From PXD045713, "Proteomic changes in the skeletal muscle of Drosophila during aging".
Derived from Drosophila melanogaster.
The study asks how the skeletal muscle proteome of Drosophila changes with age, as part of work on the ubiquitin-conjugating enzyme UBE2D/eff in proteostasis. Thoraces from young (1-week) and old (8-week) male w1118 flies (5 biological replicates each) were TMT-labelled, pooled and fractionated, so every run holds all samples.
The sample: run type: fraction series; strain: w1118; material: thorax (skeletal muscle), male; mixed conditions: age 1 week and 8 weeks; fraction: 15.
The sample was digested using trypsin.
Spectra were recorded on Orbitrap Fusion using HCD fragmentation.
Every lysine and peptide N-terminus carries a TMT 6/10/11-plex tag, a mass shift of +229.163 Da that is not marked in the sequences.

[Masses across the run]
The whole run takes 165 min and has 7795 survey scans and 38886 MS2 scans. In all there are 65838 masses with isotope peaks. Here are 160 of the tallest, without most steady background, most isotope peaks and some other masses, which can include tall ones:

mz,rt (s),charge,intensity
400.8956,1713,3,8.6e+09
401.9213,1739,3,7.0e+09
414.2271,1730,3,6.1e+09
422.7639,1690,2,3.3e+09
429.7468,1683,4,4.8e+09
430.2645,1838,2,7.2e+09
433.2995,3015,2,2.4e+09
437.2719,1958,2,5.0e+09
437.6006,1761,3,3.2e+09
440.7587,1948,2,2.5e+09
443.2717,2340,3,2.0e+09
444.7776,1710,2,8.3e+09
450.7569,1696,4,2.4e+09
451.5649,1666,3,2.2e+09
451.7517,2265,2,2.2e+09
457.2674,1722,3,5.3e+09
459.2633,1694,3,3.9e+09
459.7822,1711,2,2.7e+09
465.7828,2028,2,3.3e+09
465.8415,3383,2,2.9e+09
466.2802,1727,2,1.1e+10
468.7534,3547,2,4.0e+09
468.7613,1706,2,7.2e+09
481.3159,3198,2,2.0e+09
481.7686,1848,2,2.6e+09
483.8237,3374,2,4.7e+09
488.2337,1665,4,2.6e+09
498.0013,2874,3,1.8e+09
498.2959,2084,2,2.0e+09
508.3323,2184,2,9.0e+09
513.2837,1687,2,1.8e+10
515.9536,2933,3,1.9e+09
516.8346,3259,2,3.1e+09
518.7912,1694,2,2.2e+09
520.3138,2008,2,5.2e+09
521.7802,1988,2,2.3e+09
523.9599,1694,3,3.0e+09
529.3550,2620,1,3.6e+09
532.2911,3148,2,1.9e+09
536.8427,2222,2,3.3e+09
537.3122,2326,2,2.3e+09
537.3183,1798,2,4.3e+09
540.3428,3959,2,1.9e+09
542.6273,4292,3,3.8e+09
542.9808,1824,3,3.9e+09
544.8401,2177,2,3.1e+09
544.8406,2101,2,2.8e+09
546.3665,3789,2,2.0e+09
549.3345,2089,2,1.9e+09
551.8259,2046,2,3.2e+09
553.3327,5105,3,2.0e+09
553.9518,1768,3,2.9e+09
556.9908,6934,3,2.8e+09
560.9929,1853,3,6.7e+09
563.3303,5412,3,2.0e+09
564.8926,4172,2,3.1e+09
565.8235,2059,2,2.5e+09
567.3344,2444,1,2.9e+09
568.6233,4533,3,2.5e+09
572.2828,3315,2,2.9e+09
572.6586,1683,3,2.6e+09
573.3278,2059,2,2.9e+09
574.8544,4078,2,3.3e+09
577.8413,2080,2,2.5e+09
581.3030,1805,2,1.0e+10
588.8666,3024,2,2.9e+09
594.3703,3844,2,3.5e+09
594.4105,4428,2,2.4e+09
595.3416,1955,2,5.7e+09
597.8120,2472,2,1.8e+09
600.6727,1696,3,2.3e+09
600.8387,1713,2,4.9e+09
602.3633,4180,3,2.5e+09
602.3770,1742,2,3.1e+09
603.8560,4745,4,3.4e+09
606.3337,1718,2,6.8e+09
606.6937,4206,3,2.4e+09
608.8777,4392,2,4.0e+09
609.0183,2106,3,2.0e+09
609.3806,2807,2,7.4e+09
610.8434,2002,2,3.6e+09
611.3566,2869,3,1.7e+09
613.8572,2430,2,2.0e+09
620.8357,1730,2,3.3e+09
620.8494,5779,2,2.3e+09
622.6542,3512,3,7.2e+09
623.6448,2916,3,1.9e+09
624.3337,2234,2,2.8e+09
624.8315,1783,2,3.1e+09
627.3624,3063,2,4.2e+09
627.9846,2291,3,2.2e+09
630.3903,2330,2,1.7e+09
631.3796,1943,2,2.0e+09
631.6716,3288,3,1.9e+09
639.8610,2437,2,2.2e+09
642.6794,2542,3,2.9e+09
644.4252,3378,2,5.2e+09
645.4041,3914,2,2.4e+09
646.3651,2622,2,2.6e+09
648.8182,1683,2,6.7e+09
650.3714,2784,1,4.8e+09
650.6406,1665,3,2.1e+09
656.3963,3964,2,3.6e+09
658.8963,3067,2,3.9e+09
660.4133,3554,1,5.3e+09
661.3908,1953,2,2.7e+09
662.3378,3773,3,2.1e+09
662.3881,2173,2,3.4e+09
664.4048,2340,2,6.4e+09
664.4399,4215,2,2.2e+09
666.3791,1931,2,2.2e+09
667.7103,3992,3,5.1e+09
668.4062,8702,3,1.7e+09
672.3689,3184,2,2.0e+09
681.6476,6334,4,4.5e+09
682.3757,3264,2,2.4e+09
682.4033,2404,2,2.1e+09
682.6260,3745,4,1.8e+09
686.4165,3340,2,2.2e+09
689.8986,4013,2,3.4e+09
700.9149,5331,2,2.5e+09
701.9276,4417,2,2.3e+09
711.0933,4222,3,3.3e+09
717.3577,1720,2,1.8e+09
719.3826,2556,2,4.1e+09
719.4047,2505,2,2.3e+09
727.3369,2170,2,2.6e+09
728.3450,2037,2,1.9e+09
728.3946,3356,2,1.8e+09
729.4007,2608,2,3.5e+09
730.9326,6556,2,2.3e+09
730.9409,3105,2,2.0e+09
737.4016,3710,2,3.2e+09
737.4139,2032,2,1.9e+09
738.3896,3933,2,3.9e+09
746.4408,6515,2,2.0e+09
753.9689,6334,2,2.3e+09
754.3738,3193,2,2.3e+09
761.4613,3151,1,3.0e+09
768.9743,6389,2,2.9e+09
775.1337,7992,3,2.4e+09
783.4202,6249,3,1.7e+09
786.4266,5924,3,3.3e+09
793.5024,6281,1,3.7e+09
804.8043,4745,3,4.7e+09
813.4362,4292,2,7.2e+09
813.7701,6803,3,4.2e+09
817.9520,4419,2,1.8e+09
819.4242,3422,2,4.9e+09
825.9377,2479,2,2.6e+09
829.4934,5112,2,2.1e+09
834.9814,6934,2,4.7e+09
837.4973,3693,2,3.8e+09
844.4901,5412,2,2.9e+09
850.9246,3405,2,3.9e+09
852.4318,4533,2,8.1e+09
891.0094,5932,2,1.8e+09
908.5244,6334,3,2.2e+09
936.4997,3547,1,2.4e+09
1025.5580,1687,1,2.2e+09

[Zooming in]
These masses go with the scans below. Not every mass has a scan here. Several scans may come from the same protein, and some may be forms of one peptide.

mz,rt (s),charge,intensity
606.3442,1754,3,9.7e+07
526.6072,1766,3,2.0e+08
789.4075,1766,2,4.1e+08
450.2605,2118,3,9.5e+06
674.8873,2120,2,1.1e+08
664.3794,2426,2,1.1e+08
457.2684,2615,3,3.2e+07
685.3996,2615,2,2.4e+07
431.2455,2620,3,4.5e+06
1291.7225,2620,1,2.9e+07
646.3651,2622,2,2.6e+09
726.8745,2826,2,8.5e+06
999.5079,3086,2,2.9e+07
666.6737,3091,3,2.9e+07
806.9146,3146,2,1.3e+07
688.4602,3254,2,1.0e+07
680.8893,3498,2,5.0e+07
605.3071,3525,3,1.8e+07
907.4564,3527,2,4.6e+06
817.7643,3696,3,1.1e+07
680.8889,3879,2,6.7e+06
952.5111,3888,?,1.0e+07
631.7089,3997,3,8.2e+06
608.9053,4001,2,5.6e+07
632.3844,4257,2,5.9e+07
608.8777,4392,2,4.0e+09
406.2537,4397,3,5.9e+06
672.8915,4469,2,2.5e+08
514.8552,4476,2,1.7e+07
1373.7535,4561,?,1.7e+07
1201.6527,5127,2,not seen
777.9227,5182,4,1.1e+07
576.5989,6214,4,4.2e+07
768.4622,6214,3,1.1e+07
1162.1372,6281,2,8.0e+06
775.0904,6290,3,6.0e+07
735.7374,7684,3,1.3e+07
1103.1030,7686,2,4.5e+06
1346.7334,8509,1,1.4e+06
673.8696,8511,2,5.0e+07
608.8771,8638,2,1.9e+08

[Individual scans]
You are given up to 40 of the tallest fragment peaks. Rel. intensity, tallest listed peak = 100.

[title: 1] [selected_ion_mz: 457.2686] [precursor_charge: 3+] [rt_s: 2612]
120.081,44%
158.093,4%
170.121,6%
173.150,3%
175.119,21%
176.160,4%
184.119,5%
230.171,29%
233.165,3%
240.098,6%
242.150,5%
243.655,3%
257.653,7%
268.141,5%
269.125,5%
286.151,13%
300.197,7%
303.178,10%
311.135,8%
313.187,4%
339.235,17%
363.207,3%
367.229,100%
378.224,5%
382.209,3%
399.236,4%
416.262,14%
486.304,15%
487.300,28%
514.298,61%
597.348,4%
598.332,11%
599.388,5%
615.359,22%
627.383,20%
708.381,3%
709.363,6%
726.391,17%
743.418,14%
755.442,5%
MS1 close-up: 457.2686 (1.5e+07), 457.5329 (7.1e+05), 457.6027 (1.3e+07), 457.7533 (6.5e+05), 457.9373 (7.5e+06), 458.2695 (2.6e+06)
Peptide call: HFLQQALQR
Assignment confidence: 99%
Peak identities: 120.08 is Imm-F | 158.09 is y1-NH3 | 175.12 is y1 | 184.12 is b1^2 | 230.17 is tag ion | 242.15 is int(LQ) | 257.65 is b2^2 | 286.15 is y2-NH3 | 303.18 is y2 | 313.19 is int(QAL) | 339.24 is a1 | 367.23 is b1 | 378.22 is b4^2 | 399.24 is y3-NH3 | 416.26 is y3 | 486.30 is a2 | 487.30 is y4 | 514.30 is b2 | 599.39 is a3 | 615.36 is y5 | 627.38 is b3 | 726.39 is y6-NH3 | 743.42 is y6 | 755.44 is b4

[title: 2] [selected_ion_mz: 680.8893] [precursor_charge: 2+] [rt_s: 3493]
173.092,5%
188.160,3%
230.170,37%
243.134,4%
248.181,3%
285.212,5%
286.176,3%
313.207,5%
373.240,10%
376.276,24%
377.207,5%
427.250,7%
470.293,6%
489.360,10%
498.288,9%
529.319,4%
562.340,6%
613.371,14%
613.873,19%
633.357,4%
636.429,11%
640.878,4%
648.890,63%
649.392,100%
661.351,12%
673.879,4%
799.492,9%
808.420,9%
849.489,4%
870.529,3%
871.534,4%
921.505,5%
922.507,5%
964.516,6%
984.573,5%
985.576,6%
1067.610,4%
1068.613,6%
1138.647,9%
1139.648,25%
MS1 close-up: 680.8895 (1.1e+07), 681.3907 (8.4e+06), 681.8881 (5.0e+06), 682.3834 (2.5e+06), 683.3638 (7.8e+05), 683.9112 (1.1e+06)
Peptide call: M(ox)NAYFLK
Assignment confidence: 99%
Peak identities: 230.17 is tag ion | 376.28 is y1 | 377.21 is b1 | 427.25 is y5-NH3^2 | 489.36 is y2 | 498.29 is b3-CH4SO | 636.43 is y3 | 648.89 is precursor-CH4SO^2 | 649.39 is precursor-CH4SO^2+i | 661.35 is b4-CH4SO | 799.49 is y4 | 808.42 is b5-CH4SO | 870.53 is y5 | 871.53 is y5+i | 921.51 is b6-CH4SO | 922.51 is b6-CH4SO+i | 984.57 is y6 | 985.58 is y6+i

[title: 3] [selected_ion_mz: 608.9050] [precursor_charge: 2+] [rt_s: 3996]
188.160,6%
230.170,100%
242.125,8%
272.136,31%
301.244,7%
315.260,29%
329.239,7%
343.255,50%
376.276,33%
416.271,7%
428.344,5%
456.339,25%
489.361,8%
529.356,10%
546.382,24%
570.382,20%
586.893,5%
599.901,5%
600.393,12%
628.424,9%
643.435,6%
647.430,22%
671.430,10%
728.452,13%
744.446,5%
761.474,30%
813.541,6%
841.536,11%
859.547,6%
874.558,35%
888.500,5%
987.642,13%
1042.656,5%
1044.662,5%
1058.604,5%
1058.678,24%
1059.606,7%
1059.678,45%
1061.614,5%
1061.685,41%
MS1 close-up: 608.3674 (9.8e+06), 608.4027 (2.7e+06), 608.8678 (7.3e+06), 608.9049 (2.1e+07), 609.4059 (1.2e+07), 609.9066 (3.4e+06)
Peptide call: LLNTGLK
Assignment confidence: 95%
Peak identities: 230.17 is tag ion | 315.26 is a1 | 343.26 is b1 | 376.28 is y1 | 428.34 is a2 | 456.34 is b2 | 489.36 is y2 | 529.36 is y3-NH3 | 546.38 is y3 | 570.38 is b3 | 599.90 is precursor-H2O^2 | 600.39 is precursor-NH3^2 | 643.44 is a4 | 647.43 is y4 | 671.43 is b4 | 728.45 is b5 | 744.45 is y5-NH3 | 761.47 is y5 | 813.54 is a6 | 841.54 is b6 | 874.56 is y6

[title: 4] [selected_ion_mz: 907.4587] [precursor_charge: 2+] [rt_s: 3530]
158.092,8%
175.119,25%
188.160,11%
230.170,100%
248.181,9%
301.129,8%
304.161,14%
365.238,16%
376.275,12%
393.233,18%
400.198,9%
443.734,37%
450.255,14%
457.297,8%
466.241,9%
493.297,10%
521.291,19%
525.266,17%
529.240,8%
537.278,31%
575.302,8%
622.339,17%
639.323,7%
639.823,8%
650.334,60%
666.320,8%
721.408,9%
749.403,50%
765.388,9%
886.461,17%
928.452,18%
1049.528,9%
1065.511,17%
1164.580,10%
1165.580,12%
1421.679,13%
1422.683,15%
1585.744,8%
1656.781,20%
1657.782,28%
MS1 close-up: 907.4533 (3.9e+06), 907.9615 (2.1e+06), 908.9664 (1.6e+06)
Peptide call: YGAEVHYVEASFGR
Assignment confidence: 99%
Peak identities: 158.09 is y1-NH3 | 175.12 is y1 | 230.17 is tag ion | 301.13 is int(HY) | 365.24 is a1 | 393.23 is b1 | 400.20 is int(VHY) | 450.26 is b2 | 466.24 is y4 | 493.30 is a3 | 521.29 is b3 | 525.27 is b7^2 | 529.24 is int(EVHY) | 537.28 is y5 | 622.34 is a4 | 639.32 is b9^2 | 639.82 is b9^2+i | 650.33 is b4 | 666.32 is y6 | 721.41 is a5 | 749.40 is b5 | 765.39 is y7 | 886.46 is b6 | 928.45 is y8 | 1049.53 is b7 | 1065.51 is y9 | 1164.58 is y10 | 1165.58 is y10+i | 1421.68 is y13 | 1422.68 is y13+i

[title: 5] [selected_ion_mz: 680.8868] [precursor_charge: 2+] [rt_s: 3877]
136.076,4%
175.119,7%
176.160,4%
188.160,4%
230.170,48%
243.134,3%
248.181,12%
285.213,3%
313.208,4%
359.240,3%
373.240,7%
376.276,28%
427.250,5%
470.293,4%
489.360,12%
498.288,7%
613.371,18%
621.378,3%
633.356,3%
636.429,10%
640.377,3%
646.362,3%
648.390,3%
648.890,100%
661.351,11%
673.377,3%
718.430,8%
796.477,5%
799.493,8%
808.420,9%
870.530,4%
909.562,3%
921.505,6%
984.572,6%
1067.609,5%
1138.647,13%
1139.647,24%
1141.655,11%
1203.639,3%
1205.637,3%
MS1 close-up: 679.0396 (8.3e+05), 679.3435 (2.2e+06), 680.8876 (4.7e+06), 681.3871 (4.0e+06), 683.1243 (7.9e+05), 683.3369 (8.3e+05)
The same precursor as scan 2, but 6 min later. Shared peaks include scan 2's y1, y2, y3, y4, y5 and y6.
Peptide call: M(ox)NAYFLK
Assignment confidence: 99%
Peak identities: 136.08 is Imm-Y | 230.17 is tag ion | 376.28 is y1 | 427.25 is y5-NH3^2 | 489.36 is y2 | 498.29 is b3-CH4SO | 636.43 is y3 | 648.89 is precursor-CH4SO^2 | 661.35 is b4-CH4SO | 799.49 is y4 | 808.42 is b5-CH4SO | 870.53 is y5 | 921.51 is b6-CH4SO | 984.57 is y6

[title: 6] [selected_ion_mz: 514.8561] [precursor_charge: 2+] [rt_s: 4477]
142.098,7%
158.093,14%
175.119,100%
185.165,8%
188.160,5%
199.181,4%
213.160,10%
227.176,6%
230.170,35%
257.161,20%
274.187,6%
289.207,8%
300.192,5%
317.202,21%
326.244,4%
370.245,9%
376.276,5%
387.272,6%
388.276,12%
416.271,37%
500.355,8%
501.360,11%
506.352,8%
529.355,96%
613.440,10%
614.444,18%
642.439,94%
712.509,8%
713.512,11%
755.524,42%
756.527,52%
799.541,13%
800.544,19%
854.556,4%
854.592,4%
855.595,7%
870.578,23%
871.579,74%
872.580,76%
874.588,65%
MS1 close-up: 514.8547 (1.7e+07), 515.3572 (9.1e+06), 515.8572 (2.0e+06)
Peptide call: SVLILVR
Assignment confidence: 99%
Peak identities: 158.09 is y1-NH3 | 175.12 is y1 | 185.17 is int(VL-CO) | 199.18 is int(LI-CO) | 213.16 is int(VL) | 227.18 is int(LI) | 230.17 is tag ion | 257.16 is y2-NH3 | 274.19 is y2 | 289.21 is a1 | 317.20 is b1 | 326.24 is int(VLI) | 370.25 is y3-NH3 | 387.27 is y3 | 388.28 is a2 | 416.27 is b2 | 500.36 is y4 | 501.36 is a3 | 529.36 is b3 | 613.44 is y5 | 614.44 is a4 | 642.44 is b4 | 712.51 is y6 | 755.52 is b5 | 854.59 is b6

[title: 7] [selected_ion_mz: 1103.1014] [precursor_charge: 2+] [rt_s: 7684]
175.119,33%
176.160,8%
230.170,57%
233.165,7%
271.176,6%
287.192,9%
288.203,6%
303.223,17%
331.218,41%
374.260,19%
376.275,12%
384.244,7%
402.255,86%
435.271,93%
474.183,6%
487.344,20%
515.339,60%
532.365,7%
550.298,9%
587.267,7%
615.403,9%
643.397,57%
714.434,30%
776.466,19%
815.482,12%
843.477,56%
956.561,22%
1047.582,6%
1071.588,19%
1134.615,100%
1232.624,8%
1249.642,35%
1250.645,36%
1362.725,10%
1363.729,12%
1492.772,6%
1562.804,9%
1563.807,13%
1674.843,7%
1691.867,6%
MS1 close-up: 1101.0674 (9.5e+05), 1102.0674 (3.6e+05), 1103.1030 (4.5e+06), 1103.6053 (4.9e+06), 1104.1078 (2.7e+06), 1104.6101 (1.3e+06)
Peptide call: TAIQAEIDSAAELIDFIR
Assignment confidence: 99%
Peak identities: 175.12 is y1 | 230.17 is tag ion | 271.18 is y2-NH3 | 288.20 is y2 | 303.22 is a1 | 331.22 is b1 | 374.26 is a2 | 384.24 is b2-H2O | 402.26 is b2 | 435.27 is y3 | 487.34 is a3 | 515.34 is b3 | 550.30 is y4 | 615.40 is a4 | 643.40 is b4 | 714.43 is b5 | 776.47 is y6 | 815.48 is a6 | 843.48 is b6 | 956.56 is b7 | 1047.58 is y9 | 1071.59 is b8 | 1134.62 is y10 | 1232.62 is y11-NH3 | 1249.64 is y11 | 1250.65 is y11+i | 1362.73 is y12 | 1363.73 is y12+i | 1562.80 is y14 | 1563.81 is y14+i

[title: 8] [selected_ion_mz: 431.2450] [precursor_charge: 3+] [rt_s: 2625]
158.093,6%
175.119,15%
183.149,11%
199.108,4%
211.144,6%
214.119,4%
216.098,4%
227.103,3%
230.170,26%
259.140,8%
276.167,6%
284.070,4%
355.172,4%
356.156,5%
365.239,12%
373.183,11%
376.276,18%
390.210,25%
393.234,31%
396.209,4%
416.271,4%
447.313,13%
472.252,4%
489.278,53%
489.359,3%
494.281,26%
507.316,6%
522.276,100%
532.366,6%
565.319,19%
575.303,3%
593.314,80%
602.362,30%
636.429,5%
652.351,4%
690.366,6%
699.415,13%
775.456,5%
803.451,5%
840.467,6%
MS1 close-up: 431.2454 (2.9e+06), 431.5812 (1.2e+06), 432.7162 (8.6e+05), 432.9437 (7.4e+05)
Peptide call: YEAPLVNTR
Assignment confidence: 99%
Peak identities: 158.09 is y1-NH3 | 175.12 is y1 | 183.15 is int(PL-CO) | 211.14 is int(PL) | 214.12 is int(VN) | 216.10 is int(NT) | 230.17 is tag ion | 259.14 is y2-NH3 | 276.17 is y2 | 365.24 is a1 | 373.18 is y3-NH3 | 390.21 is y3 | 393.23 is b1 | 472.25 is y4-NH3 | 489.28 is y4 | 494.28 is a2 | 522.28 is b2 | 565.32 is a3 | 575.30 is b3-H2O | 593.31 is b3 | 602.36 is y5 | 690.37 is b4 | 699.42 is y6 | 775.46 is a5 | 803.45 is b5

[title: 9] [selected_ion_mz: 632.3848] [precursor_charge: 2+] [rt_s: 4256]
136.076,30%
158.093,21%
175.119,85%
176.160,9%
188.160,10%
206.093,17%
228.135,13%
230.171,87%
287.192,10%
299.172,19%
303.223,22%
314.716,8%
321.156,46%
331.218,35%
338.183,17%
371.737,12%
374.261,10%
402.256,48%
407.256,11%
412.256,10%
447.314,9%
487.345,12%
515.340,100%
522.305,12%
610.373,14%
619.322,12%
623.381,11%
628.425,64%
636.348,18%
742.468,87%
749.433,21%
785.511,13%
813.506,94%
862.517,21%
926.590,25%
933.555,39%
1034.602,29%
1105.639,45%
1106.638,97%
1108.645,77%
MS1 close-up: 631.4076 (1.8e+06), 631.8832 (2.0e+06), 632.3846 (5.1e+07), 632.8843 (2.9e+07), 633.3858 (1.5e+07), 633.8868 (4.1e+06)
Peptide call: TALINAIYR
Assignment confidence: 99%
Peak identities: 136.08 is Imm-Y | 158.09 is y1-NH3 | 175.12 is y1 | 228.14 is int(IN) | 230.17 is tag ion | 299.17 is int(INA) | 303.22 is a1 | 321.16 is y2-NH3 | 331.22 is b1 | 338.18 is y2 | 374.26 is a2 | 402.26 is b2 | 412.26 is int(ALIN) | 487.35 is a3 | 515.34 is b3 | 522.31 is y4 | 619.32 is y5-NH3 | 623.38 is precursor-H2O^2 | 628.43 is b4 | 636.35 is y5 | 742.47 is b5 | 749.43 is y6 | 785.51 is a6 | 813.51 is b6 | 862.52 is y7 | 926.59 is b7 | 933.56 is y8

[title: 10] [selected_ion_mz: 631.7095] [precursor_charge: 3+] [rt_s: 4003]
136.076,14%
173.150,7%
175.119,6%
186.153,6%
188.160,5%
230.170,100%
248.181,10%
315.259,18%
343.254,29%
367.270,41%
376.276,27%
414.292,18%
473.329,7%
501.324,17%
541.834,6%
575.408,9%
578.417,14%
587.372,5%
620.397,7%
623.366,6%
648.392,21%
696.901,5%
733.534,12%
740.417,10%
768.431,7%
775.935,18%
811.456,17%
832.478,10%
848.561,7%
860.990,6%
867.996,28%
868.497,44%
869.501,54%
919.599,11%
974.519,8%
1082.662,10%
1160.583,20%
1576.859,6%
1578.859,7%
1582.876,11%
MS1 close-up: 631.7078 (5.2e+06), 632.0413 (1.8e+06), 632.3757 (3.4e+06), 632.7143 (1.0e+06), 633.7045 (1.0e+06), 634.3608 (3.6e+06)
Peptide call: LASFYYADKK
Assignment confidence: 99%
Peak identities: 136.08 is Imm-Y | 230.17 is tag ion | 315.26 is a1 | 343.25 is b1 | 367.27 is y2^2 | 376.28 is y1 | 414.29 is b2 | 473.33 is a3 | 501.32 is b3 | 541.83 is y5^2 | 620.40 is a4 | 623.37 is y6^2 | 648.39 is b4 | 696.90 is y7^2 | 733.53 is y2 | 740.42 is y8^2 | 775.94 is y9^2 | 811.46 is b5 | 848.56 is y3 | 919.60 is y4 | 974.52 is b6 | 1082.66 is y5 | 1160.58 is b8

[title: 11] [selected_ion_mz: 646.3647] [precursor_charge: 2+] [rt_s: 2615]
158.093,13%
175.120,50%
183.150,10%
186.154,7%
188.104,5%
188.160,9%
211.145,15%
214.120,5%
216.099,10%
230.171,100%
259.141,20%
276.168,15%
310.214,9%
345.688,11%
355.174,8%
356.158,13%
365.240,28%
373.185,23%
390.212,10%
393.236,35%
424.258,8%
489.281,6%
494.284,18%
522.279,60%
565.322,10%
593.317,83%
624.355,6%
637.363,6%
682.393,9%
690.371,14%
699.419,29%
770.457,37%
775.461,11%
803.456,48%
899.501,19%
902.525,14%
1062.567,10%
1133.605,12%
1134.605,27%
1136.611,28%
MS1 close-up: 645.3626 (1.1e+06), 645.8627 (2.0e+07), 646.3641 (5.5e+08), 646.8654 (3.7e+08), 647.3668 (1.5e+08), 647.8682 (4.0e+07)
Same neutral mass as scan 8, in a different charge state and at about the same time. Recurring here: scan 8's b3, b4, b5, y1, y2, y3, y4 and y6.
Peptide call: YEAPLVNTR
Assignment confidence: 99%
Peak identities: 158.09 is y1-NH3 | 175.12 is y1 | 183.15 is int(PL-CO) | 188.10 is int(NT-CO) | 211.15 is int(PL) | 214.12 is int(VN) | 216.10 is int(NT) | 230.17 is tag ion | 259.14 is y2-NH3 | 276.17 is y2 | 310.21 is int(PLV) | 365.24 is a1 | 373.19 is y3-NH3 | 390.21 is y3 | 393.24 is b1 | 424.26 is int(PLVN) | 489.28 is y4 | 494.28 is a2 | 522.28 is b2 | 565.32 is a3 | 593.32 is b3 | 637.36 is precursor-H2O^2 | 682.39 is y6-NH3 | 690.37 is b4 | 699.42 is y6 | 770.46 is y7 | 775.46 is a5 | 803.46 is b5 | 899.50 is y8 | 902.53 is b6

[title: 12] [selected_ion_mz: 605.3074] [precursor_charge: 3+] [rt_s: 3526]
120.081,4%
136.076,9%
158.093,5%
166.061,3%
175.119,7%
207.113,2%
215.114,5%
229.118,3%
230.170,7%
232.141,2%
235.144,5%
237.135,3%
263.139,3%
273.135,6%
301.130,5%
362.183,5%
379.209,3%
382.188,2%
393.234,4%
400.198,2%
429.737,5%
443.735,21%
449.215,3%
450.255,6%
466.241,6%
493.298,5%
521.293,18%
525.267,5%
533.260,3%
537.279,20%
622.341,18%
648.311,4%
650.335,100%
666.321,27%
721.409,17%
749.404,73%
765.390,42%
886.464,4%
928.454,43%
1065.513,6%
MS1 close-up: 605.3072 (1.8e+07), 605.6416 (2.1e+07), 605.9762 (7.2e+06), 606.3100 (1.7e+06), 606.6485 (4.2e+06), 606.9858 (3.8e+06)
Same neutral mass as scan 4, at another charge and at about the same time. Shared peaks include scan 4's b7^2, y1, y4, y5, y6, y7, y8 and y9.
Peptide call: YGAEVHYVEASFGR
Assignment confidence: 99%
Peak identities: 120.08 is Imm-F | 136.08 is Imm-Y | 158.09 is y1-NH3 | 175.12 is y1 | 215.11 is y2-NH3 | 229.12 is int(EV) | 230.17 is tag ion | 232.14 is y2 | 235.14 is int(YV-CO) | 237.14 is int(VH) | 263.14 is int(YV) | 273.14 is int(HY-CO) | 301.13 is int(HY) | 362.18 is y3-NH3 | 379.21 is y3 | 393.23 is b1 | 400.20 is int(VHY) | 443.74 is b6^2 | 449.22 is y4-NH3 | 450.26 is b2 | 466.24 is y4 | 493.30 is a3 | 521.29 is b3 | 525.27 is b7^2 | 533.26 is y9^2 | 537.28 is y5 | 622.34 is a4 | 648.31 is y6-H2O | 650.34 is b4 | 666.32 is y6 | 721.41 is a5 | 749.40 is b5 | 765.39 is y7 | 886.46 is b6 | 928.45 is y8 | 1065.51 is y9

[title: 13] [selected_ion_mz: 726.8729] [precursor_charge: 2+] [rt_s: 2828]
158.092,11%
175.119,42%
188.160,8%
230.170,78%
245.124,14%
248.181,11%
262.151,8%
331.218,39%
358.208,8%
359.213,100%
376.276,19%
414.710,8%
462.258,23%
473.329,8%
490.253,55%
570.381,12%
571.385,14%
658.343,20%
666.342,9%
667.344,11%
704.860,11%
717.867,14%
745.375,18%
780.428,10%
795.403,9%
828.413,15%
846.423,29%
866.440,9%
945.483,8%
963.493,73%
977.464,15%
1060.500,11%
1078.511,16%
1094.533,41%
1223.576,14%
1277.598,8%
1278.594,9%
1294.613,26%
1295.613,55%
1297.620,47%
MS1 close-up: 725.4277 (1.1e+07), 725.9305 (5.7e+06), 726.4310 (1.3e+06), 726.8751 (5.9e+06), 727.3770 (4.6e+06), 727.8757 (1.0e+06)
Peptide call: EMPASTMTLSR
Assignment confidence: 99%
Peak identities: 158.09 is y1-NH3 | 175.12 is y1 | 230.17 is tag ion | 245.12 is y2-NH3 | 262.15 is y2 | 331.22 is a1 | 358.21 is y3-NH3 | 359.21 is b1 | 462.26 is a2 | 490.25 is b2 | 658.34 is b4 | 717.87 is precursor-H2O^2 | 745.38 is b5 | 795.40 is y7 | 828.41 is b6-H2O | 846.42 is b6 | 866.44 is y8 | 945.48 is y9-H2O | 963.49 is y9 | 977.46 is b7 | 1060.50 is b8-H2O | 1078.51 is b8 | 1094.53 is y10

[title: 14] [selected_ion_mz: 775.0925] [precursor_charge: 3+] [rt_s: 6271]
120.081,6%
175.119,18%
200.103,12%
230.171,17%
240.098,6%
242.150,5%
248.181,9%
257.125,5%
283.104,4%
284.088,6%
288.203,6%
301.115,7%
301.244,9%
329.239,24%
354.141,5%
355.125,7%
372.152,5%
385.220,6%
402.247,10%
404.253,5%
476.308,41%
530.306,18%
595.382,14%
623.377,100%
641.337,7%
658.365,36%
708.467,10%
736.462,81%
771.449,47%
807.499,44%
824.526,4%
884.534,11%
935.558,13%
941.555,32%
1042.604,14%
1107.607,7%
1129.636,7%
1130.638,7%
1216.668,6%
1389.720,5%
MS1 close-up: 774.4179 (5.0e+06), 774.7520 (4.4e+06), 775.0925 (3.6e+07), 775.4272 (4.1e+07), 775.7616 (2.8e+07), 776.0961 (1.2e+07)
Peptide call: VFFIAQGDSSTGIIQQNIR
Assignment confidence: 99%
Peak identities: 120.08 is Imm-F | 175.12 is y1 | 200.10 is int(AQ) | 230.17 is tag ion | 242.15 is int(IQ) | 257.13 is int(QQ) | 288.20 is y2 | 301.12 is int(QGD) | 301.24 is a1 | 329.24 is b1 | 372.15 is int(AQGD) | 385.22 is y3-NH3 | 402.25 is y3 | 476.31 is b2 | 530.31 is y4 | 595.38 is a3 | 623.38 is b3 | 641.34 is y5-NH3 | 658.37 is y5 | 708.47 is a4 | 736.46 is b4 | 771.45 is y6 | 807.50 is b5 | 884.53 is y7 | 935.56 is b6 | 941.56 is y8 | 1042.60 is y9 | 1107.61 is b8 | 1129.64 is y10 | 1130.64 is y10+i | 1216.67 is y11

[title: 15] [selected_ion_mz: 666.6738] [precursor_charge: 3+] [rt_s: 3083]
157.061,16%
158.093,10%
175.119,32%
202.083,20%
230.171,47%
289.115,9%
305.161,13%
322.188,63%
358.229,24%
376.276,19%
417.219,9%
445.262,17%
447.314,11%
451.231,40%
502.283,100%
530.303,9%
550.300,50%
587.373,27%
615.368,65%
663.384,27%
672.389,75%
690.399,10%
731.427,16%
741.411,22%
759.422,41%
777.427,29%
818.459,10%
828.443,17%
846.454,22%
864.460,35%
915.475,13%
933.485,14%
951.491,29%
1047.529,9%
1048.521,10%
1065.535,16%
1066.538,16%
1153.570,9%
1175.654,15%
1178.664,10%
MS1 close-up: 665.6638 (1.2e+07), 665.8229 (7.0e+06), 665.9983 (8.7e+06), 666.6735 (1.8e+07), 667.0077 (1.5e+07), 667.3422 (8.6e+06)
Peptide call: QSGLGSSSNSSNLVEFR
Assignment confidence: 99%
Peak identities: 158.09 is y1-NH3 | 175.12 is y1 | 202.08 is int(SN) | 230.17 is tag ion | 289.12 is int(SSN) | 305.16 is y2-NH3 | 322.19 is y2 | 358.23 is b1 | 445.26 is b2 | 451.23 is y3 | 502.28 is b3 | 550.30 is y4 | 587.37 is a4 | 615.37 is b4 | 663.38 is y5 | 672.39 is b5 | 731.43 is a6 | 741.41 is b6-H2O | 759.42 is b6 | 777.43 is y6 | 818.46 is a7 | 828.44 is b7-H2O | 846.45 is b7 | 864.46 is y7 | 915.48 is b8-H2O | 933.49 is b8 | 951.49 is y8 | 1047.53 is b9 | 1065.54 is y9 | 1066.54 is y9+i

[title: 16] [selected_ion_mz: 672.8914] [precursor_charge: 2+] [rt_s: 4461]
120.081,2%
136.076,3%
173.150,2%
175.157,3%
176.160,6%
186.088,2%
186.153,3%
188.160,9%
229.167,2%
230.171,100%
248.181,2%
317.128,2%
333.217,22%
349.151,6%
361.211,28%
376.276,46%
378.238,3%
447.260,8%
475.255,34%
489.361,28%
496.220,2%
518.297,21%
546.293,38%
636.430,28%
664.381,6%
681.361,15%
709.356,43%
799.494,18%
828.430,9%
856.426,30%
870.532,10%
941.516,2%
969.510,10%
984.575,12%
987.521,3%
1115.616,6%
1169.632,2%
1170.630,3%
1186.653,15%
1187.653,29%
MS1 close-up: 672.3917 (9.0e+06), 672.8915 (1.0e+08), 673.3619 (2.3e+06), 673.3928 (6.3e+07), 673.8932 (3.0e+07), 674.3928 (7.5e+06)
Relative to scan 5, this peptide measures about 15.99 Da lighter. The peaks in common include that scan's y1, y2, y3, y4, y5 and y6.
Peptide call: MNAYFLK
Assignment confidence: 99%
Peak identities: 120.08 is Imm-F | 136.08 is Imm-Y | 186.09 is int(NA) | 230.17 is tag ion | 333.22 is a1 | 349.15 is int(NAY) | 361.21 is b1 | 376.28 is y1 | 447.26 is a2 | 475.26 is b2 | 489.36 is y2 | 496.22 is int(NAYF) | 518.30 is a3 | 546.29 is b3 | 636.43 is y3 | 664.38 is precursor-NH3^2 | 681.36 is a4 | 709.36 is b4 | 799.49 is y4 | 828.43 is a5 | 856.43 is b5 | 870.53 is y5 | 941.52 is a6 | 969.51 is b6 | 984.58 is y6

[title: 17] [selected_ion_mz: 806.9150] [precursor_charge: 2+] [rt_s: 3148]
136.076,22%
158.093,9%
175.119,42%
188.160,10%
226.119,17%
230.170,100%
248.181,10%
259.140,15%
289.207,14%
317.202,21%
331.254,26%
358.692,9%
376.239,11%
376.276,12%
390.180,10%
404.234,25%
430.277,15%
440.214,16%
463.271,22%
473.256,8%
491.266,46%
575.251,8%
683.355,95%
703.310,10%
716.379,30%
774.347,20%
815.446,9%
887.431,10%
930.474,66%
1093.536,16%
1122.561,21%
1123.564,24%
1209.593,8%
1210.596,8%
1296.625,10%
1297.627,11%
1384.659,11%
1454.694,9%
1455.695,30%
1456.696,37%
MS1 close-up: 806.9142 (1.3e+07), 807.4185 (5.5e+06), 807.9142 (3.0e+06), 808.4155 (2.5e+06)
Peptide call: SSSPQVDYLMTR
Assignment confidence: 99%
Peak identities: 136.08 is Imm-Y | 158.09 is y1-NH3 | 175.12 is y1 | 226.12 is int(PQ) | 230.17 is tag ion | 259.14 is y2-NH3 | 289.21 is a1 | 317.20 is b1 | 376.24 is a2 | 390.18 is y3-NH3 | 404.23 is b2 | 440.21 is int(PQVD) | 463.27 is a3 | 473.26 is b3-H2O | 491.27 is b3 | 683.36 is y5 | 716.38 is b5 | 815.45 is b6 | 930.47 is b7 | 1093.54 is b8 | 1122.56 is y9 | 1123.56 is y9+i | 1209.59 is y10 | 1210.60 is y10+i | 1296.63 is y11 | 1297.63 is y11+i

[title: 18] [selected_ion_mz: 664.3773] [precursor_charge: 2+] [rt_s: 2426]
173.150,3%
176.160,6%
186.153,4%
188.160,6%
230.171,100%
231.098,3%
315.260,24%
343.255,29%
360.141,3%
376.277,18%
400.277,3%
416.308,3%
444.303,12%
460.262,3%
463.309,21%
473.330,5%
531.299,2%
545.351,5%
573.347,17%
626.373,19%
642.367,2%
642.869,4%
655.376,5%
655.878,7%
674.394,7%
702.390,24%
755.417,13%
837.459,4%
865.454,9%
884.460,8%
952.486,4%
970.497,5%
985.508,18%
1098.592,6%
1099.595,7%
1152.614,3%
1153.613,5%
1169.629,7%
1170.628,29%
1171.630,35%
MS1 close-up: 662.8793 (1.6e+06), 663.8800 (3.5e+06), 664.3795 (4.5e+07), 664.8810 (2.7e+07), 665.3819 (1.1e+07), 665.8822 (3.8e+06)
Peptide call: LTEEYSK
Assignment confidence: 99%
Peak identities: 230.17 is tag ion | 231.10 is int(TE) | 315.26 is a1 | 343.26 is b1 | 360.14 is int(TEE) | 376.28 is y1 | 416.31 is a2 | 444.30 is b2 | 463.31 is y2 | 545.35 is a3 | 573.35 is b3 | 626.37 is y3 | 655.38 is precursor-H2O^2 | 655.88 is precursor-H2O^2+i | 674.39 is a4 | 702.39 is b4 | 755.42 is y4 | 837.46 is a5 | 865.45 is b5 | 884.46 is y5 | 952.49 is b6 | 985.51 is y6

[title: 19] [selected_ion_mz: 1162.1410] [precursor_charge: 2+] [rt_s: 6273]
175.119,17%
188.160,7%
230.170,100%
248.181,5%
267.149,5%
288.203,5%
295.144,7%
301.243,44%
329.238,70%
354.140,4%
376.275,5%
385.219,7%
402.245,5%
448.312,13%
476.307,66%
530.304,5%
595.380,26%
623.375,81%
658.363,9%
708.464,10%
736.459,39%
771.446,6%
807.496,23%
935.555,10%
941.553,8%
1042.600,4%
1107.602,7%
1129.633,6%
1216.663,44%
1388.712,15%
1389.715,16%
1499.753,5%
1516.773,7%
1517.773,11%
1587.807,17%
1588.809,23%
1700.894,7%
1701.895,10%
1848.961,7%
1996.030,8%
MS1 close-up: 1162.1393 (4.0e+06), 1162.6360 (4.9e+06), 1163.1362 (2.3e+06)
The same neutral mass as scan 14, in a different charge state and at about the same time. The peaks in common include scan 14's y3, y4, y5, y6, y8, y9, y10 and y11.
Peptide call: VFFIAQGDSSTGIIQQNIR
Assignment confidence: 90%
Peak identities: 175.12 is y1 | 230.17 is tag ion | 267.15 is int(FF-CO) | 288.20 is y2 | 295.14 is int(FF) | 301.24 is a1 | 329.24 is b1 | 385.22 is y3-NH3 | 402.25 is y3 | 448.31 is a2 | 476.31 is b2 | 530.30 is y4 | 595.38 is a3 | 623.38 is b3 | 658.36 is y5 | 708.46 is a4 | 736.46 is b4 | 771.45 is y6 | 807.50 is b5 | 935.56 is b6 | 941.55 is y8 | 1042.60 is y9 | 1107.60 is b8 | 1129.63 is y10 | 1216.66 is y11 | 1388.71 is y13 | 1389.72 is y13+i | 1499.75 is y14-NH3 | 1516.77 is y14 | 1517.77 is y14+i | 1587.81 is y15 | 1588.81 is y15+i | 1700.89 is y16 | 1701.90 is y16+i

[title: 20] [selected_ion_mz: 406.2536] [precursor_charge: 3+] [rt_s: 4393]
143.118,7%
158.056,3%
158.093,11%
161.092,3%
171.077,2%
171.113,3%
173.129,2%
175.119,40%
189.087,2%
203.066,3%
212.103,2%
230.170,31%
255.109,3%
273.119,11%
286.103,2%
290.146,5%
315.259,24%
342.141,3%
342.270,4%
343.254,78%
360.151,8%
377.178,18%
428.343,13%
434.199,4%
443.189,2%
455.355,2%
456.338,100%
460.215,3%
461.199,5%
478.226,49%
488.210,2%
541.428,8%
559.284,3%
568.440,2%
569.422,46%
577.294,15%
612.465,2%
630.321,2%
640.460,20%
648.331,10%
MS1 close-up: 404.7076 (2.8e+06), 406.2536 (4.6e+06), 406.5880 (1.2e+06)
Peptide call: LLIAVTSDR
Assignment confidence: 99%
Peak identities: 143.12 is int(AV-CO) | 158.09 is y1-NH3 | 161.09 is int(TS-CO) | 171.08 is int(TS-H2O) | 171.11 is int(AV) | 175.12 is y1 | 189.09 is int(TS) | 203.07 is int(SD) | 230.17 is tag ion | 273.12 is y2-NH3 | 290.15 is y2 | 315.26 is a1 | 343.25 is b1 | 360.15 is y3-NH3 | 377.18 is y3 | 428.34 is a2 | 456.34 is b2 | 460.22 is y4-H2O | 461.20 is y4-NH3 | 478.23 is y4 | 541.43 is a3 | 559.28 is y5-H2O | 569.42 is b3 | 577.29 is y5 | 612.47 is a4 | 630.32 is y6-H2O | 640.46 is b4 | 648.33 is y6

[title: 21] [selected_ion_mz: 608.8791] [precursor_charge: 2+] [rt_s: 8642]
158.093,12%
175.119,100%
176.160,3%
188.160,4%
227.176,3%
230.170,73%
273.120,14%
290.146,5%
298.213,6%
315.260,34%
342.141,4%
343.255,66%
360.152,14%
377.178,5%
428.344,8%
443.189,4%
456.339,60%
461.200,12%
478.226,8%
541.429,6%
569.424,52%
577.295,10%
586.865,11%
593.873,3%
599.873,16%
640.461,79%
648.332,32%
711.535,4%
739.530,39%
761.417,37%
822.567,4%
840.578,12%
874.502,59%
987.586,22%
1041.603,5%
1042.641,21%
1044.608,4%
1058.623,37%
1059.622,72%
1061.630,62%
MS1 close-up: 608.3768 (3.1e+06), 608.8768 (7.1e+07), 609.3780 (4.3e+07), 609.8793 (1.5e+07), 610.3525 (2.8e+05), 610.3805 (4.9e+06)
Same neutral mass as scan 20, at another charge, but 71 min later. The peaks in common include scan 20's b3, b4, y1, y2, y3, y4, y5 and y6.
Peptide call: LLIAVTSDR
Assignment confidence: 99%
Peak identities: 158.09 is y1-NH3 | 175.12 is y1 | 227.18 is int(LI) | 230.17 is tag ion | 273.12 is y2-NH3 | 290.15 is y2 | 298.21 is int(LIA) | 315.26 is a1 | 343.26 is b1 | 360.15 is y3-NH3 | 377.18 is y3 | 428.34 is a2 | 456.34 is b2 | 461.20 is y4-NH3 | 478.23 is y4 | 541.43 is a3 | 569.42 is b3 | 577.30 is y5 | 599.87 is precursor-H2O^2 | 640.46 is b4 | 648.33 is y6 | 711.54 is a5 | 739.53 is b5 | 761.42 is y7 | 822.57 is b6-H2O | 840.58 is b6 | 874.50 is y8 | 1042.64 is b8

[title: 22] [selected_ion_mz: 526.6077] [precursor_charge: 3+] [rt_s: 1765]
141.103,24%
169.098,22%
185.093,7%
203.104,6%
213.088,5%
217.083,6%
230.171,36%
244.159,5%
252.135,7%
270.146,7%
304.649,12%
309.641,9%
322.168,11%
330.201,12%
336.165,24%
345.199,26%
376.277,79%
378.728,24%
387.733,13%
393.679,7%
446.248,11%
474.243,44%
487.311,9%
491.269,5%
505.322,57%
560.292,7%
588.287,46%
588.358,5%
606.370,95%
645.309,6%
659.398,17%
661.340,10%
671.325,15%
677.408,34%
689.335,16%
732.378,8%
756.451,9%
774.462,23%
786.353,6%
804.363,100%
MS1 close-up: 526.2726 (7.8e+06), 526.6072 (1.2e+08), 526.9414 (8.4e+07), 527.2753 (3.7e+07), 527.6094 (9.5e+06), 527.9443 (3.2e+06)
Peptide call: DENTDPATEK
Assignment confidence: 99%
Peak identities: 141.10 is int(PA-CO) | 169.10 is int(PA) | 185.09 is int(DP-CO) | 213.09 is int(DP) | 217.08 is int(TD) | 230.17 is tag ion | 244.16 is y2-H2O^2 | 252.14 is int(PAT-H2O) | 270.15 is int(PAT) | 330.20 is y4-H2O^2 | 345.20 is b1 | 376.28 is y1 | 378.73 is y5-H2O^2 | 387.73 is y5^2 | 446.25 is a2 | 474.24 is b2 | 487.31 is y2-H2O | 505.32 is y2 | 560.29 is a3 | 588.29 is b3 | 588.36 is y3-H2O | 606.37 is y3 | 659.40 is y4-H2O | 661.34 is a4 | 671.33 is b4-H2O | 677.41 is y4 | 689.34 is b4 | 756.45 is y5-H2O | 774.46 is y5 | 786.35 is b5-H2O | 804.36 is b5

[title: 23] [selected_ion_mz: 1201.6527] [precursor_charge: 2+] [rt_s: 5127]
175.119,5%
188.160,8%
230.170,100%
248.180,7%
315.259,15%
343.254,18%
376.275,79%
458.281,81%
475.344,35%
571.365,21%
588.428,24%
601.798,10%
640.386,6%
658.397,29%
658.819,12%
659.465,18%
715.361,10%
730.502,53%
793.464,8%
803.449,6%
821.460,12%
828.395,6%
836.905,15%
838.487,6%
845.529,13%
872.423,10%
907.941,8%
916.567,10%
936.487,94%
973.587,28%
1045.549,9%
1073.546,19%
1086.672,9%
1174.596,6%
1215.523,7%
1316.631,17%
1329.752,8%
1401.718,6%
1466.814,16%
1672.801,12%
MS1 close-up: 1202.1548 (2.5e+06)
Peptide call: IDLSYDHENLGADAALVK
Assignment confidence: 99%
Peak identities: 230.17 is tag ion | 315.26 is a1 | 343.25 is b1 | 376.28 is y1 | 458.28 is b2 | 475.34 is y2 | 571.37 is b3 | 588.43 is y3 | 640.39 is b4-H2O | 658.40 is b4 | 658.82 is b9^2 | 659.47 is y4 | 715.36 is b10^2 | 730.50 is y5 | 793.46 is a5 | 803.45 is b5-H2O | 821.46 is b5 | 828.40 is b13-NH3^2 | 836.91 is b13^2 | 845.53 is y6 | 872.42 is b14^2 | 907.94 is b15^2 | 916.57 is y7 | 936.49 is b6 | 973.59 is y8 | 1045.55 is a7 | 1073.55 is b7 | 1086.67 is y9 | 1316.63 is b9 | 1329.75 is y11 | 1466.81 is y12 | 1672.80 is b13

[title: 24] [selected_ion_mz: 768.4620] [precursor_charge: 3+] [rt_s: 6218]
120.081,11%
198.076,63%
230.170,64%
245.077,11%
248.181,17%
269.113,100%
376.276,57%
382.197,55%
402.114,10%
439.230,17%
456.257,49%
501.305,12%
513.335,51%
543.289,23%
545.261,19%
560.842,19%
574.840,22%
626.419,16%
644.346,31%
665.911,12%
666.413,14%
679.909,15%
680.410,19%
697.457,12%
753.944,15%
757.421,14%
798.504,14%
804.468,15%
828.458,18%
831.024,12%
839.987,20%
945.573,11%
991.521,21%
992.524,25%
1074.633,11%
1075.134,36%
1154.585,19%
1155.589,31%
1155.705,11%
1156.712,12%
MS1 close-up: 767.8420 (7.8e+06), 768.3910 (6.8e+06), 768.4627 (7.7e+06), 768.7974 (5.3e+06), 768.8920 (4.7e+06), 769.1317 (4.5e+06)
Peptide call: GLEDKFPLFTAIHK
Assignment confidence: 99%
Peak identities: 120.08 is Imm-F | 230.17 is tag ion | 376.28 is y1 | 501.31 is b5^2 | 513.34 is y2 | 574.84 is b6^2 | 626.42 is y3 | 644.35 is b4 | 679.91 is b8^2 | 680.41 is b8^2+i | 697.46 is y4 | 798.50 is y5 | 945.57 is y6 | 1155.71 is y8 | 1156.71 is y8+i

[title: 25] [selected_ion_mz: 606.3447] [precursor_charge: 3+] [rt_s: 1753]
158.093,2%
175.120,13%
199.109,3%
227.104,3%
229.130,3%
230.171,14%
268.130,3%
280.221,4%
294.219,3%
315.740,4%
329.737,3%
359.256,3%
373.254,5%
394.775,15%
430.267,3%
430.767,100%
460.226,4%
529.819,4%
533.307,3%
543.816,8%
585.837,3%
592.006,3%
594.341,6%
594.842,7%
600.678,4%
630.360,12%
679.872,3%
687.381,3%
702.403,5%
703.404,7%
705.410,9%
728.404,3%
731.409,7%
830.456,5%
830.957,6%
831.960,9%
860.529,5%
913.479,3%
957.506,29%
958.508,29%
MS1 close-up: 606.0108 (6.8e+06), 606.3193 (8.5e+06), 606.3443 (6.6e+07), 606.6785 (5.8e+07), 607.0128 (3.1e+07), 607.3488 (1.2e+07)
Peptide call: KASDPETPTSVAR
Assignment confidence: 99%
Peak identities: 158.09 is y1-NH3 | 175.12 is y1 | 199.11 is int(TP) | 227.10 is int(PE) | 229.13 is y2-NH3 | 230.17 is tag ion | 294.22 is b1^2 | 329.74 is b2^2 | 373.25 is b3^2 | 430.77 is b4^2 | 533.31 is y5 | 543.82 is b6^2 | 594.34 is b7^2 | 594.84 is b7^2+i | 630.36 is y6 | 731.41 is y7 | 860.53 is b4 | 957.51 is y9 | 958.51 is y9+i

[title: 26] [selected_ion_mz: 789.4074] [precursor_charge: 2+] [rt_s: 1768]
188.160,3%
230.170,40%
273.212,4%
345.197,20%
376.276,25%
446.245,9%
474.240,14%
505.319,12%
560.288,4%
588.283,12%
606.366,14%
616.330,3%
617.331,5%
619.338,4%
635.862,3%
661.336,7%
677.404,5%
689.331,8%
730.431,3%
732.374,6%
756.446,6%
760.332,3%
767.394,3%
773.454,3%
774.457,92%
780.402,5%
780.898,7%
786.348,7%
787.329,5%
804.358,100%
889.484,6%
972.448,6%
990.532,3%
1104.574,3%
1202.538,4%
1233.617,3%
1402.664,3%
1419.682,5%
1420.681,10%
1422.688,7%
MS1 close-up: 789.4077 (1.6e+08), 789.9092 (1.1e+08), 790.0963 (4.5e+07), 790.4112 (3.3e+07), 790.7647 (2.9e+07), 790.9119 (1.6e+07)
Same neutral mass as scan 22, in a different charge state and at about the same time. Recurring here: scan 22's b3, b4, b5, y1, y2, y3, y4 and y5.
Peptide call: DENTDPATEK
Assignment confidence: 99%
Peak identities: 230.17 is tag ion | 345.20 is b1 | 376.28 is y1 | 446.25 is a2 | 474.24 is b2 | 505.32 is y2 | 560.29 is a3 | 588.28 is b3 | 606.37 is y3 | 661.34 is a4 | 677.40 is y4 | 689.33 is b4 | 756.45 is y5-H2O | 774.46 is y5 | 780.40 is precursor-H2O^2 | 780.90 is precursor-NH3^2 | 786.35 is b5-H2O | 787.33 is b5-NH3 | 804.36 is b5 | 889.48 is y6 | 972.45 is b7 | 990.53 is y7 | 1104.57 is y8 | 1202.54 is b9 | 1233.62 is y9

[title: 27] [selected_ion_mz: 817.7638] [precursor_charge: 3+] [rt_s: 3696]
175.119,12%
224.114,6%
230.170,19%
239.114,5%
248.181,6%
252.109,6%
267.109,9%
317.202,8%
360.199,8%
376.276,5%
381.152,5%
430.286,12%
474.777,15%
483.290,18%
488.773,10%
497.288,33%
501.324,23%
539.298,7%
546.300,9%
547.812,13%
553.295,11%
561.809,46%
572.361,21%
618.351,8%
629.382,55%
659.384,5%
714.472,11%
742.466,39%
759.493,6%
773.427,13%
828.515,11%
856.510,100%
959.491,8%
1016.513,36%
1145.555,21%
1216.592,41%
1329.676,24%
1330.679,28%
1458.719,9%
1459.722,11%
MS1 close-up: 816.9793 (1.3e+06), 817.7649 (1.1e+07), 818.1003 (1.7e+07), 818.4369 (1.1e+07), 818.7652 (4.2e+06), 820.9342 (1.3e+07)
Peptide call: SLAAGLNHEIAEGGENLSVGQR
Assignment confidence: 99%
Peak identities: 175.12 is y1 | 224.11 is int(NH-CO) | 230.17 is tag ion | 239.11 is int(HE-CO) | 252.11 is int(NH) | 267.11 is int(HE) | 317.20 is b1 | 360.20 is y3 | 381.15 is int(NHE) | 430.29 is b2 | 488.77 is b8-NH3^2 | 497.29 is b8^2 | 501.32 is b3 | 546.30 is y5 | 553.30 is b9-NH3^2 | 561.81 is b9^2 | 572.36 is b4 | 618.35 is b10^2 | 629.38 is b5 | 659.38 is y6 | 714.47 is a6 | 742.47 is b6 | 773.43 is y7 | 828.52 is a7 | 856.51 is b7 | 959.49 is y9 | 1016.51 is y10 | 1145.56 is y11 | 1216.59 is y12 | 1329.68 is y13 | 1330.68 is y13+i | 1458.72 is y14 | 1459.72 is y14+i

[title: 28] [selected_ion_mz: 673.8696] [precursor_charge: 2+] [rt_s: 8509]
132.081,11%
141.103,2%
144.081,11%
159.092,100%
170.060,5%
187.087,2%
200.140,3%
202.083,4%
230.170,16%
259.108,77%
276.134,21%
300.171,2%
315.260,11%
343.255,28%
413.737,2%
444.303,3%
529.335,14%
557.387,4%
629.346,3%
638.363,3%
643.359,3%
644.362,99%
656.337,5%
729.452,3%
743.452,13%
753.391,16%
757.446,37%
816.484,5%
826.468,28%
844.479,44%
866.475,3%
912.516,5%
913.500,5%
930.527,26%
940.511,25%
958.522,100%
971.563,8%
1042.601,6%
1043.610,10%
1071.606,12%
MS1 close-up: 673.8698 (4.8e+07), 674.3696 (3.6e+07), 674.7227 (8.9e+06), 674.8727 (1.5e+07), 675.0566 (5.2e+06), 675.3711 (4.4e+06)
Peptide call: IWDLSNIWA
Assignment confidence: 95%
Peak identities: 159.09 is Imm-W | 202.08 is int(SN) | 230.17 is tag ion | 276.13 is y2 | 300.17 is int(IW) | 315.26 is a1 | 343.26 is b1 | 529.34 is b2 | 644.36 is b3 | 729.45 is a4 | 757.45 is b4 | 816.48 is a5 | 826.47 is b5-H2O | 844.48 is b5 | 930.53 is a6 | 940.51 is b6-H2O | 958.52 is b6 | 1043.61 is a7 | 1071.61 is b7

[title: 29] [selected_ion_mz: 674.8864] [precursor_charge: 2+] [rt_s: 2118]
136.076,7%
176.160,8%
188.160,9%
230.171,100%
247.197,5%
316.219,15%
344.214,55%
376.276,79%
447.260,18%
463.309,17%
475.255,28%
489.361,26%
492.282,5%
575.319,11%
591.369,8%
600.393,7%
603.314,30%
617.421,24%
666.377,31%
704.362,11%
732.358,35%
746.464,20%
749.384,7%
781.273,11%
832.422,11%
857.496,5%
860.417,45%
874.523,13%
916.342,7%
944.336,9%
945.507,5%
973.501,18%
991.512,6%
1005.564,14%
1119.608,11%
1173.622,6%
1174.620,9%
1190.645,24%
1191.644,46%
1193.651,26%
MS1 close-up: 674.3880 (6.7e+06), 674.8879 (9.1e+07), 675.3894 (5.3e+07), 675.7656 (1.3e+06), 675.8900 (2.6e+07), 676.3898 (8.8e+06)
Peptide call: NMQEQIK
Assignment confidence: 99%
Peak identities: 230.17 is tag ion | 316.22 is a1 | 344.21 is b1 | 376.28 is y1 | 447.26 is a2 | 475.26 is b2 | 489.36 is y2 | 575.32 is a3 | 600.39 is y3-NH3 | 603.31 is b3 | 617.42 is y3 | 666.38 is precursor-NH3^2 | 704.36 is a4 | 732.36 is b4 | 746.46 is y4 | 832.42 is a5 | 857.50 is y5-NH3 | 860.42 is b5 | 874.52 is y5 | 945.51 is a6 | 973.50 is b6 | 1005.56 is y6

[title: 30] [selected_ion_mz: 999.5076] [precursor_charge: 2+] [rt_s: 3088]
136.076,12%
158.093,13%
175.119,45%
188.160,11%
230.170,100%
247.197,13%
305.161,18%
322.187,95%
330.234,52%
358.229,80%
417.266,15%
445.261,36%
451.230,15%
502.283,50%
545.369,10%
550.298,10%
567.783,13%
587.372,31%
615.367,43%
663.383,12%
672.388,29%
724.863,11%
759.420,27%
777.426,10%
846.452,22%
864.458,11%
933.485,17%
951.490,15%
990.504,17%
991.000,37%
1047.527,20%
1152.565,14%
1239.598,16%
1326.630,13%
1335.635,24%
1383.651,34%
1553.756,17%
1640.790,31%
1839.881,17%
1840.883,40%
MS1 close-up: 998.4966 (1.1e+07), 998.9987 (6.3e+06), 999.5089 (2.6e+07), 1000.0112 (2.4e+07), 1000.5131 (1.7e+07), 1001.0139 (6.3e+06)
Same neutral mass as scan 15, in a different charge state and at about the same time. Recurring here: that scan's y1, y2, y3, y4, y5, y6, y7 and y8.
Peptide call: QSGLGSSSNSSNLVEFR
Assignment confidence: 99%
Peak identities: 158.09 is y1-NH3 | 175.12 is y1 | 230.17 is tag ion | 305.16 is y2-NH3 | 322.19 is y2 | 330.23 is a1 | 358.23 is b1 | 417.27 is a2 | 445.26 is b2 | 451.23 is y3 | 502.28 is b3 | 550.30 is y4 | 567.78 is y10-H2O^2 | 587.37 is a4 | 615.37 is b4 | 663.38 is y5 | 672.39 is b5 | 759.42 is b6 | 777.43 is y6 | 846.45 is b7 | 864.46 is y7 | 933.49 is b8 | 951.49 is y8 | 990.50 is precursor-H2O^2 | 991.00 is precursor-NH3^2 | 1047.53 is b9 | 1152.57 is y10 | 1239.60 is y11 | 1326.63 is y12 | 1335.64 is b12 | 1383.65 is y13 | 1553.76 is y15 | 1640.79 is y16

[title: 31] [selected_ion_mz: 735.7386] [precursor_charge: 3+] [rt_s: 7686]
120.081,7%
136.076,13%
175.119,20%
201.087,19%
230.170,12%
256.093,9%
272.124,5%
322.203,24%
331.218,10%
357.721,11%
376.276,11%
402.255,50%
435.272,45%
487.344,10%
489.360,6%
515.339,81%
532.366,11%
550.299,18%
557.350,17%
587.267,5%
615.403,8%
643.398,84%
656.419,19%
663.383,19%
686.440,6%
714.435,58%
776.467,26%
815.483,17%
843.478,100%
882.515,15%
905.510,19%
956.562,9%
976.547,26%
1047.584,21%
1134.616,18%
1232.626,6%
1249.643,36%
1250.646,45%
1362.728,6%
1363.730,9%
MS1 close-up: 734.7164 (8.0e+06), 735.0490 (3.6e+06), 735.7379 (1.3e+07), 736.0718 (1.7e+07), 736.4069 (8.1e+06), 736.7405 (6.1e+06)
Same neutral mass as scan 7, at another charge and at about the same time. Recurring here: that scan's y1, y3, y4, y6, y9, y10, y11 and y12.
Peptide call: TAIQAEIDSAAELIDFIR
Assignment confidence: 99%
Peak identities: 120.08 is Imm-F | 175.12 is y1 | 201.09 is int(AE) | 230.17 is tag ion | 272.12 is int(AAE) | 331.22 is b1 | 402.26 is b2 | 435.27 is y3 | 487.34 is a3 | 515.34 is b3 | 550.30 is y4 | 615.40 is a4 | 643.40 is b4 | 663.38 is y5 | 686.44 is a5 | 714.44 is b5 | 776.47 is y6 | 815.48 is a6 | 843.48 is b6 | 905.51 is y7 | 956.56 is b7 | 976.55 is y8 | 1047.58 is y9 | 1134.62 is y10 | 1232.63 is y11-NH3 | 1249.64 is y11 | 1250.65 is y11+i | 1362.73 is y12 | 1363.73 is y12+i

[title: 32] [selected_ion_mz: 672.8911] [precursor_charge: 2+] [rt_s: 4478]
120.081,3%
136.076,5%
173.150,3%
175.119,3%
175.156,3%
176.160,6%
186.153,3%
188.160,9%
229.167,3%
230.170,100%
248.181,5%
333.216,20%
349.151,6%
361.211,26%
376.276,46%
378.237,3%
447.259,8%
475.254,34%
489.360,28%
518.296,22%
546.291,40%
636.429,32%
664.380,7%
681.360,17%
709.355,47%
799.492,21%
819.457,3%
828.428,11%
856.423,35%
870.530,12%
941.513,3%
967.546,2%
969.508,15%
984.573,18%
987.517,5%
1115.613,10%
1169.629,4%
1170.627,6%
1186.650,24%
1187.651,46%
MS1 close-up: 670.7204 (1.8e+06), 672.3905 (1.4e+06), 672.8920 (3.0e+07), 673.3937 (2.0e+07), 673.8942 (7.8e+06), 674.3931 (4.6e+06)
The same precursor as scan 16 and at about the same time. The peaks in common include scan 16's b5, b6, y1, y2, y3, y4, y5 and y6.
Peptide call: MNAYFLK
Assignment confidence: 99%
Peak identities: 120.08 is Imm-F | 136.08 is Imm-Y | 230.17 is tag ion | 333.22 is a1 | 349.15 is int(NAY) | 361.21 is b1 | 376.28 is y1 | 447.26 is a2 | 475.25 is b2 | 489.36 is y2 | 518.30 is a3 | 546.29 is b3 | 636.43 is y3 | 664.38 is precursor-NH3^2 | 681.36 is a4 | 709.36 is b4 | 799.49 is y4 | 828.43 is a5 | 856.42 is b5 | 870.53 is y5 | 941.51 is a6 | 967.55 is y6-NH3 | 969.51 is b6 | 984.57 is y6

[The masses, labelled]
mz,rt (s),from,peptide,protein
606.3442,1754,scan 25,KASDPETPTSVAR,Rpn13
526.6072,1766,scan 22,DENTDPATEK,Rpn13
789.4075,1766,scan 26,DENTDPATEK,Rpn13
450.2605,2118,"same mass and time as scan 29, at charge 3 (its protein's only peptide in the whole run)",NMQEQIK,UBX domain-containing protein 4 (Q9Y114) (rests on one peptide)
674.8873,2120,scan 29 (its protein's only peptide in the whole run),NMQEQIK,UBX domain-containing protein 4 (Q9Y114) (rests on one peptide)
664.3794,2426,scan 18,LTEEYSK,Endoplasmic reticulum transmembrane protein (Q9W0M4)
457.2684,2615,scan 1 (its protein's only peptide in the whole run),HFLQQALQR,Opa1 (rests on one peptide)
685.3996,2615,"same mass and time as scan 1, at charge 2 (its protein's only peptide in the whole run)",HFLQQALQR,Opa1 (rests on one peptide)
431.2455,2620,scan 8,YEAPLVNTR,ND-75
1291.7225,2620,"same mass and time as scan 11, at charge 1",YEAPLVNTR,ND-75
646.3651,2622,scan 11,YEAPLVNTR,ND-75
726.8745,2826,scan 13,EMPASTMTLSR,chas
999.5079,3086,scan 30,QSGLGSSSNSSNLVEFR,Rpn13
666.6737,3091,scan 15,QSGLGSSSNSSNLVEFR,Rpn13
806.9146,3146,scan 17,SSSPQVDYLMTR,chas
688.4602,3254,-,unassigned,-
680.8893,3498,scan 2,M(ox)NAYFLK,P5CDh1
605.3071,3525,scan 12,YGAEVHYVEASFGR,Agxt
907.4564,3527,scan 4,YGAEVHYVEASFGR,Agxt
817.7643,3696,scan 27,SLAAGLNHEIAEGGENLSVGQR,MRP
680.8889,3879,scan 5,M(ox)NAYFLK,P5CDh1
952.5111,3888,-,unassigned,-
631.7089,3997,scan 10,LASFYYADKK,P5CDh1
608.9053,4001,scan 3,LLNTGLK,MRP
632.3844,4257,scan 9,TALINAIYR,MRP
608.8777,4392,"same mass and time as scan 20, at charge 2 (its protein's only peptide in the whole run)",LLIAVTSDR,ATPsyngamma (rests on one peptide)
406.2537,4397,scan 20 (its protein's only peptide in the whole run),LLIAVTSDR,ATPsyngamma (rests on one peptide)
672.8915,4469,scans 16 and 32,MNAYFLK,P5CDh1
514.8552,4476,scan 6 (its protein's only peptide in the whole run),SVLILVR,Cand1 (rests on one peptide)
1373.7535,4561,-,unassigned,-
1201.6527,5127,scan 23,IDLSYDHENLGADAALVK,ND-75
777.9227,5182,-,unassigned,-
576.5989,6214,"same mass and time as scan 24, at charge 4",GLEDKFPLFTAIHK,Gpdh1
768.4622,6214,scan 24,GLEDKFPLFTAIHK,Gpdh1
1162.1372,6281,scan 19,VFFIAQGDSSTGIIQQNIR,Agxt
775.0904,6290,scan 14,VFFIAQGDSSTGIIQQNIR,Agxt
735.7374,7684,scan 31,TAIQAEIDSAAELIDFIR,P5CDh1
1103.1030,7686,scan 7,TAIQAEIDSAAELIDFIR,P5CDh1
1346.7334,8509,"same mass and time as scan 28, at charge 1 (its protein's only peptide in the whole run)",IWDLSNIWA,Wdfy2 (rests on one peptide)
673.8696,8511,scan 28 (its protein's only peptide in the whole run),IWDLSNIWA,Wdfy2 (rests on one peptide)
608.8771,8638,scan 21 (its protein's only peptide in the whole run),LLIAVTSDR,ATPsyngamma (rests on one peptide)

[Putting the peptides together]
- Scans 2, 5, 7, 10, 16, 31 and 32: 3 peptides of Multifunctional fusion protein (P5CDh1, Q8T3P0). These scans cover residues 100-109 and 163-187 of its 574 residues.
- Scans 3, 9 and 27: 3 peptides of ABC-type glutathione-S-conjugate transporter (MRP, Q7KTC7). These scans cover residues 406-414, 1068-1074 and 1430-1451 of its 1548 residues.
- Scans 4, 12, 14 and 19: 2 peptides of Alanine--glyoxylate aminotransferase (Agxt, Q9W3Z3). These scans cover residues 114-127 and 145-163 of its 394 residues.
- Scans 8, 11 and 23: 2 peptides of NADH-ubiquinone oxidoreductase 75 kDa subunit, mitochondrial (ND-75, Q94511). These scans cover residues 420-428 and 447-464 of its 731 residues.
- Scans 13 and 17: 2 peptides of Chascon, isoform D (chas, X2JE77). These scans cover residues 975-997 of its 1558 residues.
- Scans 15, 22, 25, 26 and 30: 3 peptides of Proteasomal ubiquitin receptor ADRM1 homolog (Rpn13, Q7K2G1). These scans cover residues 5-21 and 361-383 of its 389 residues.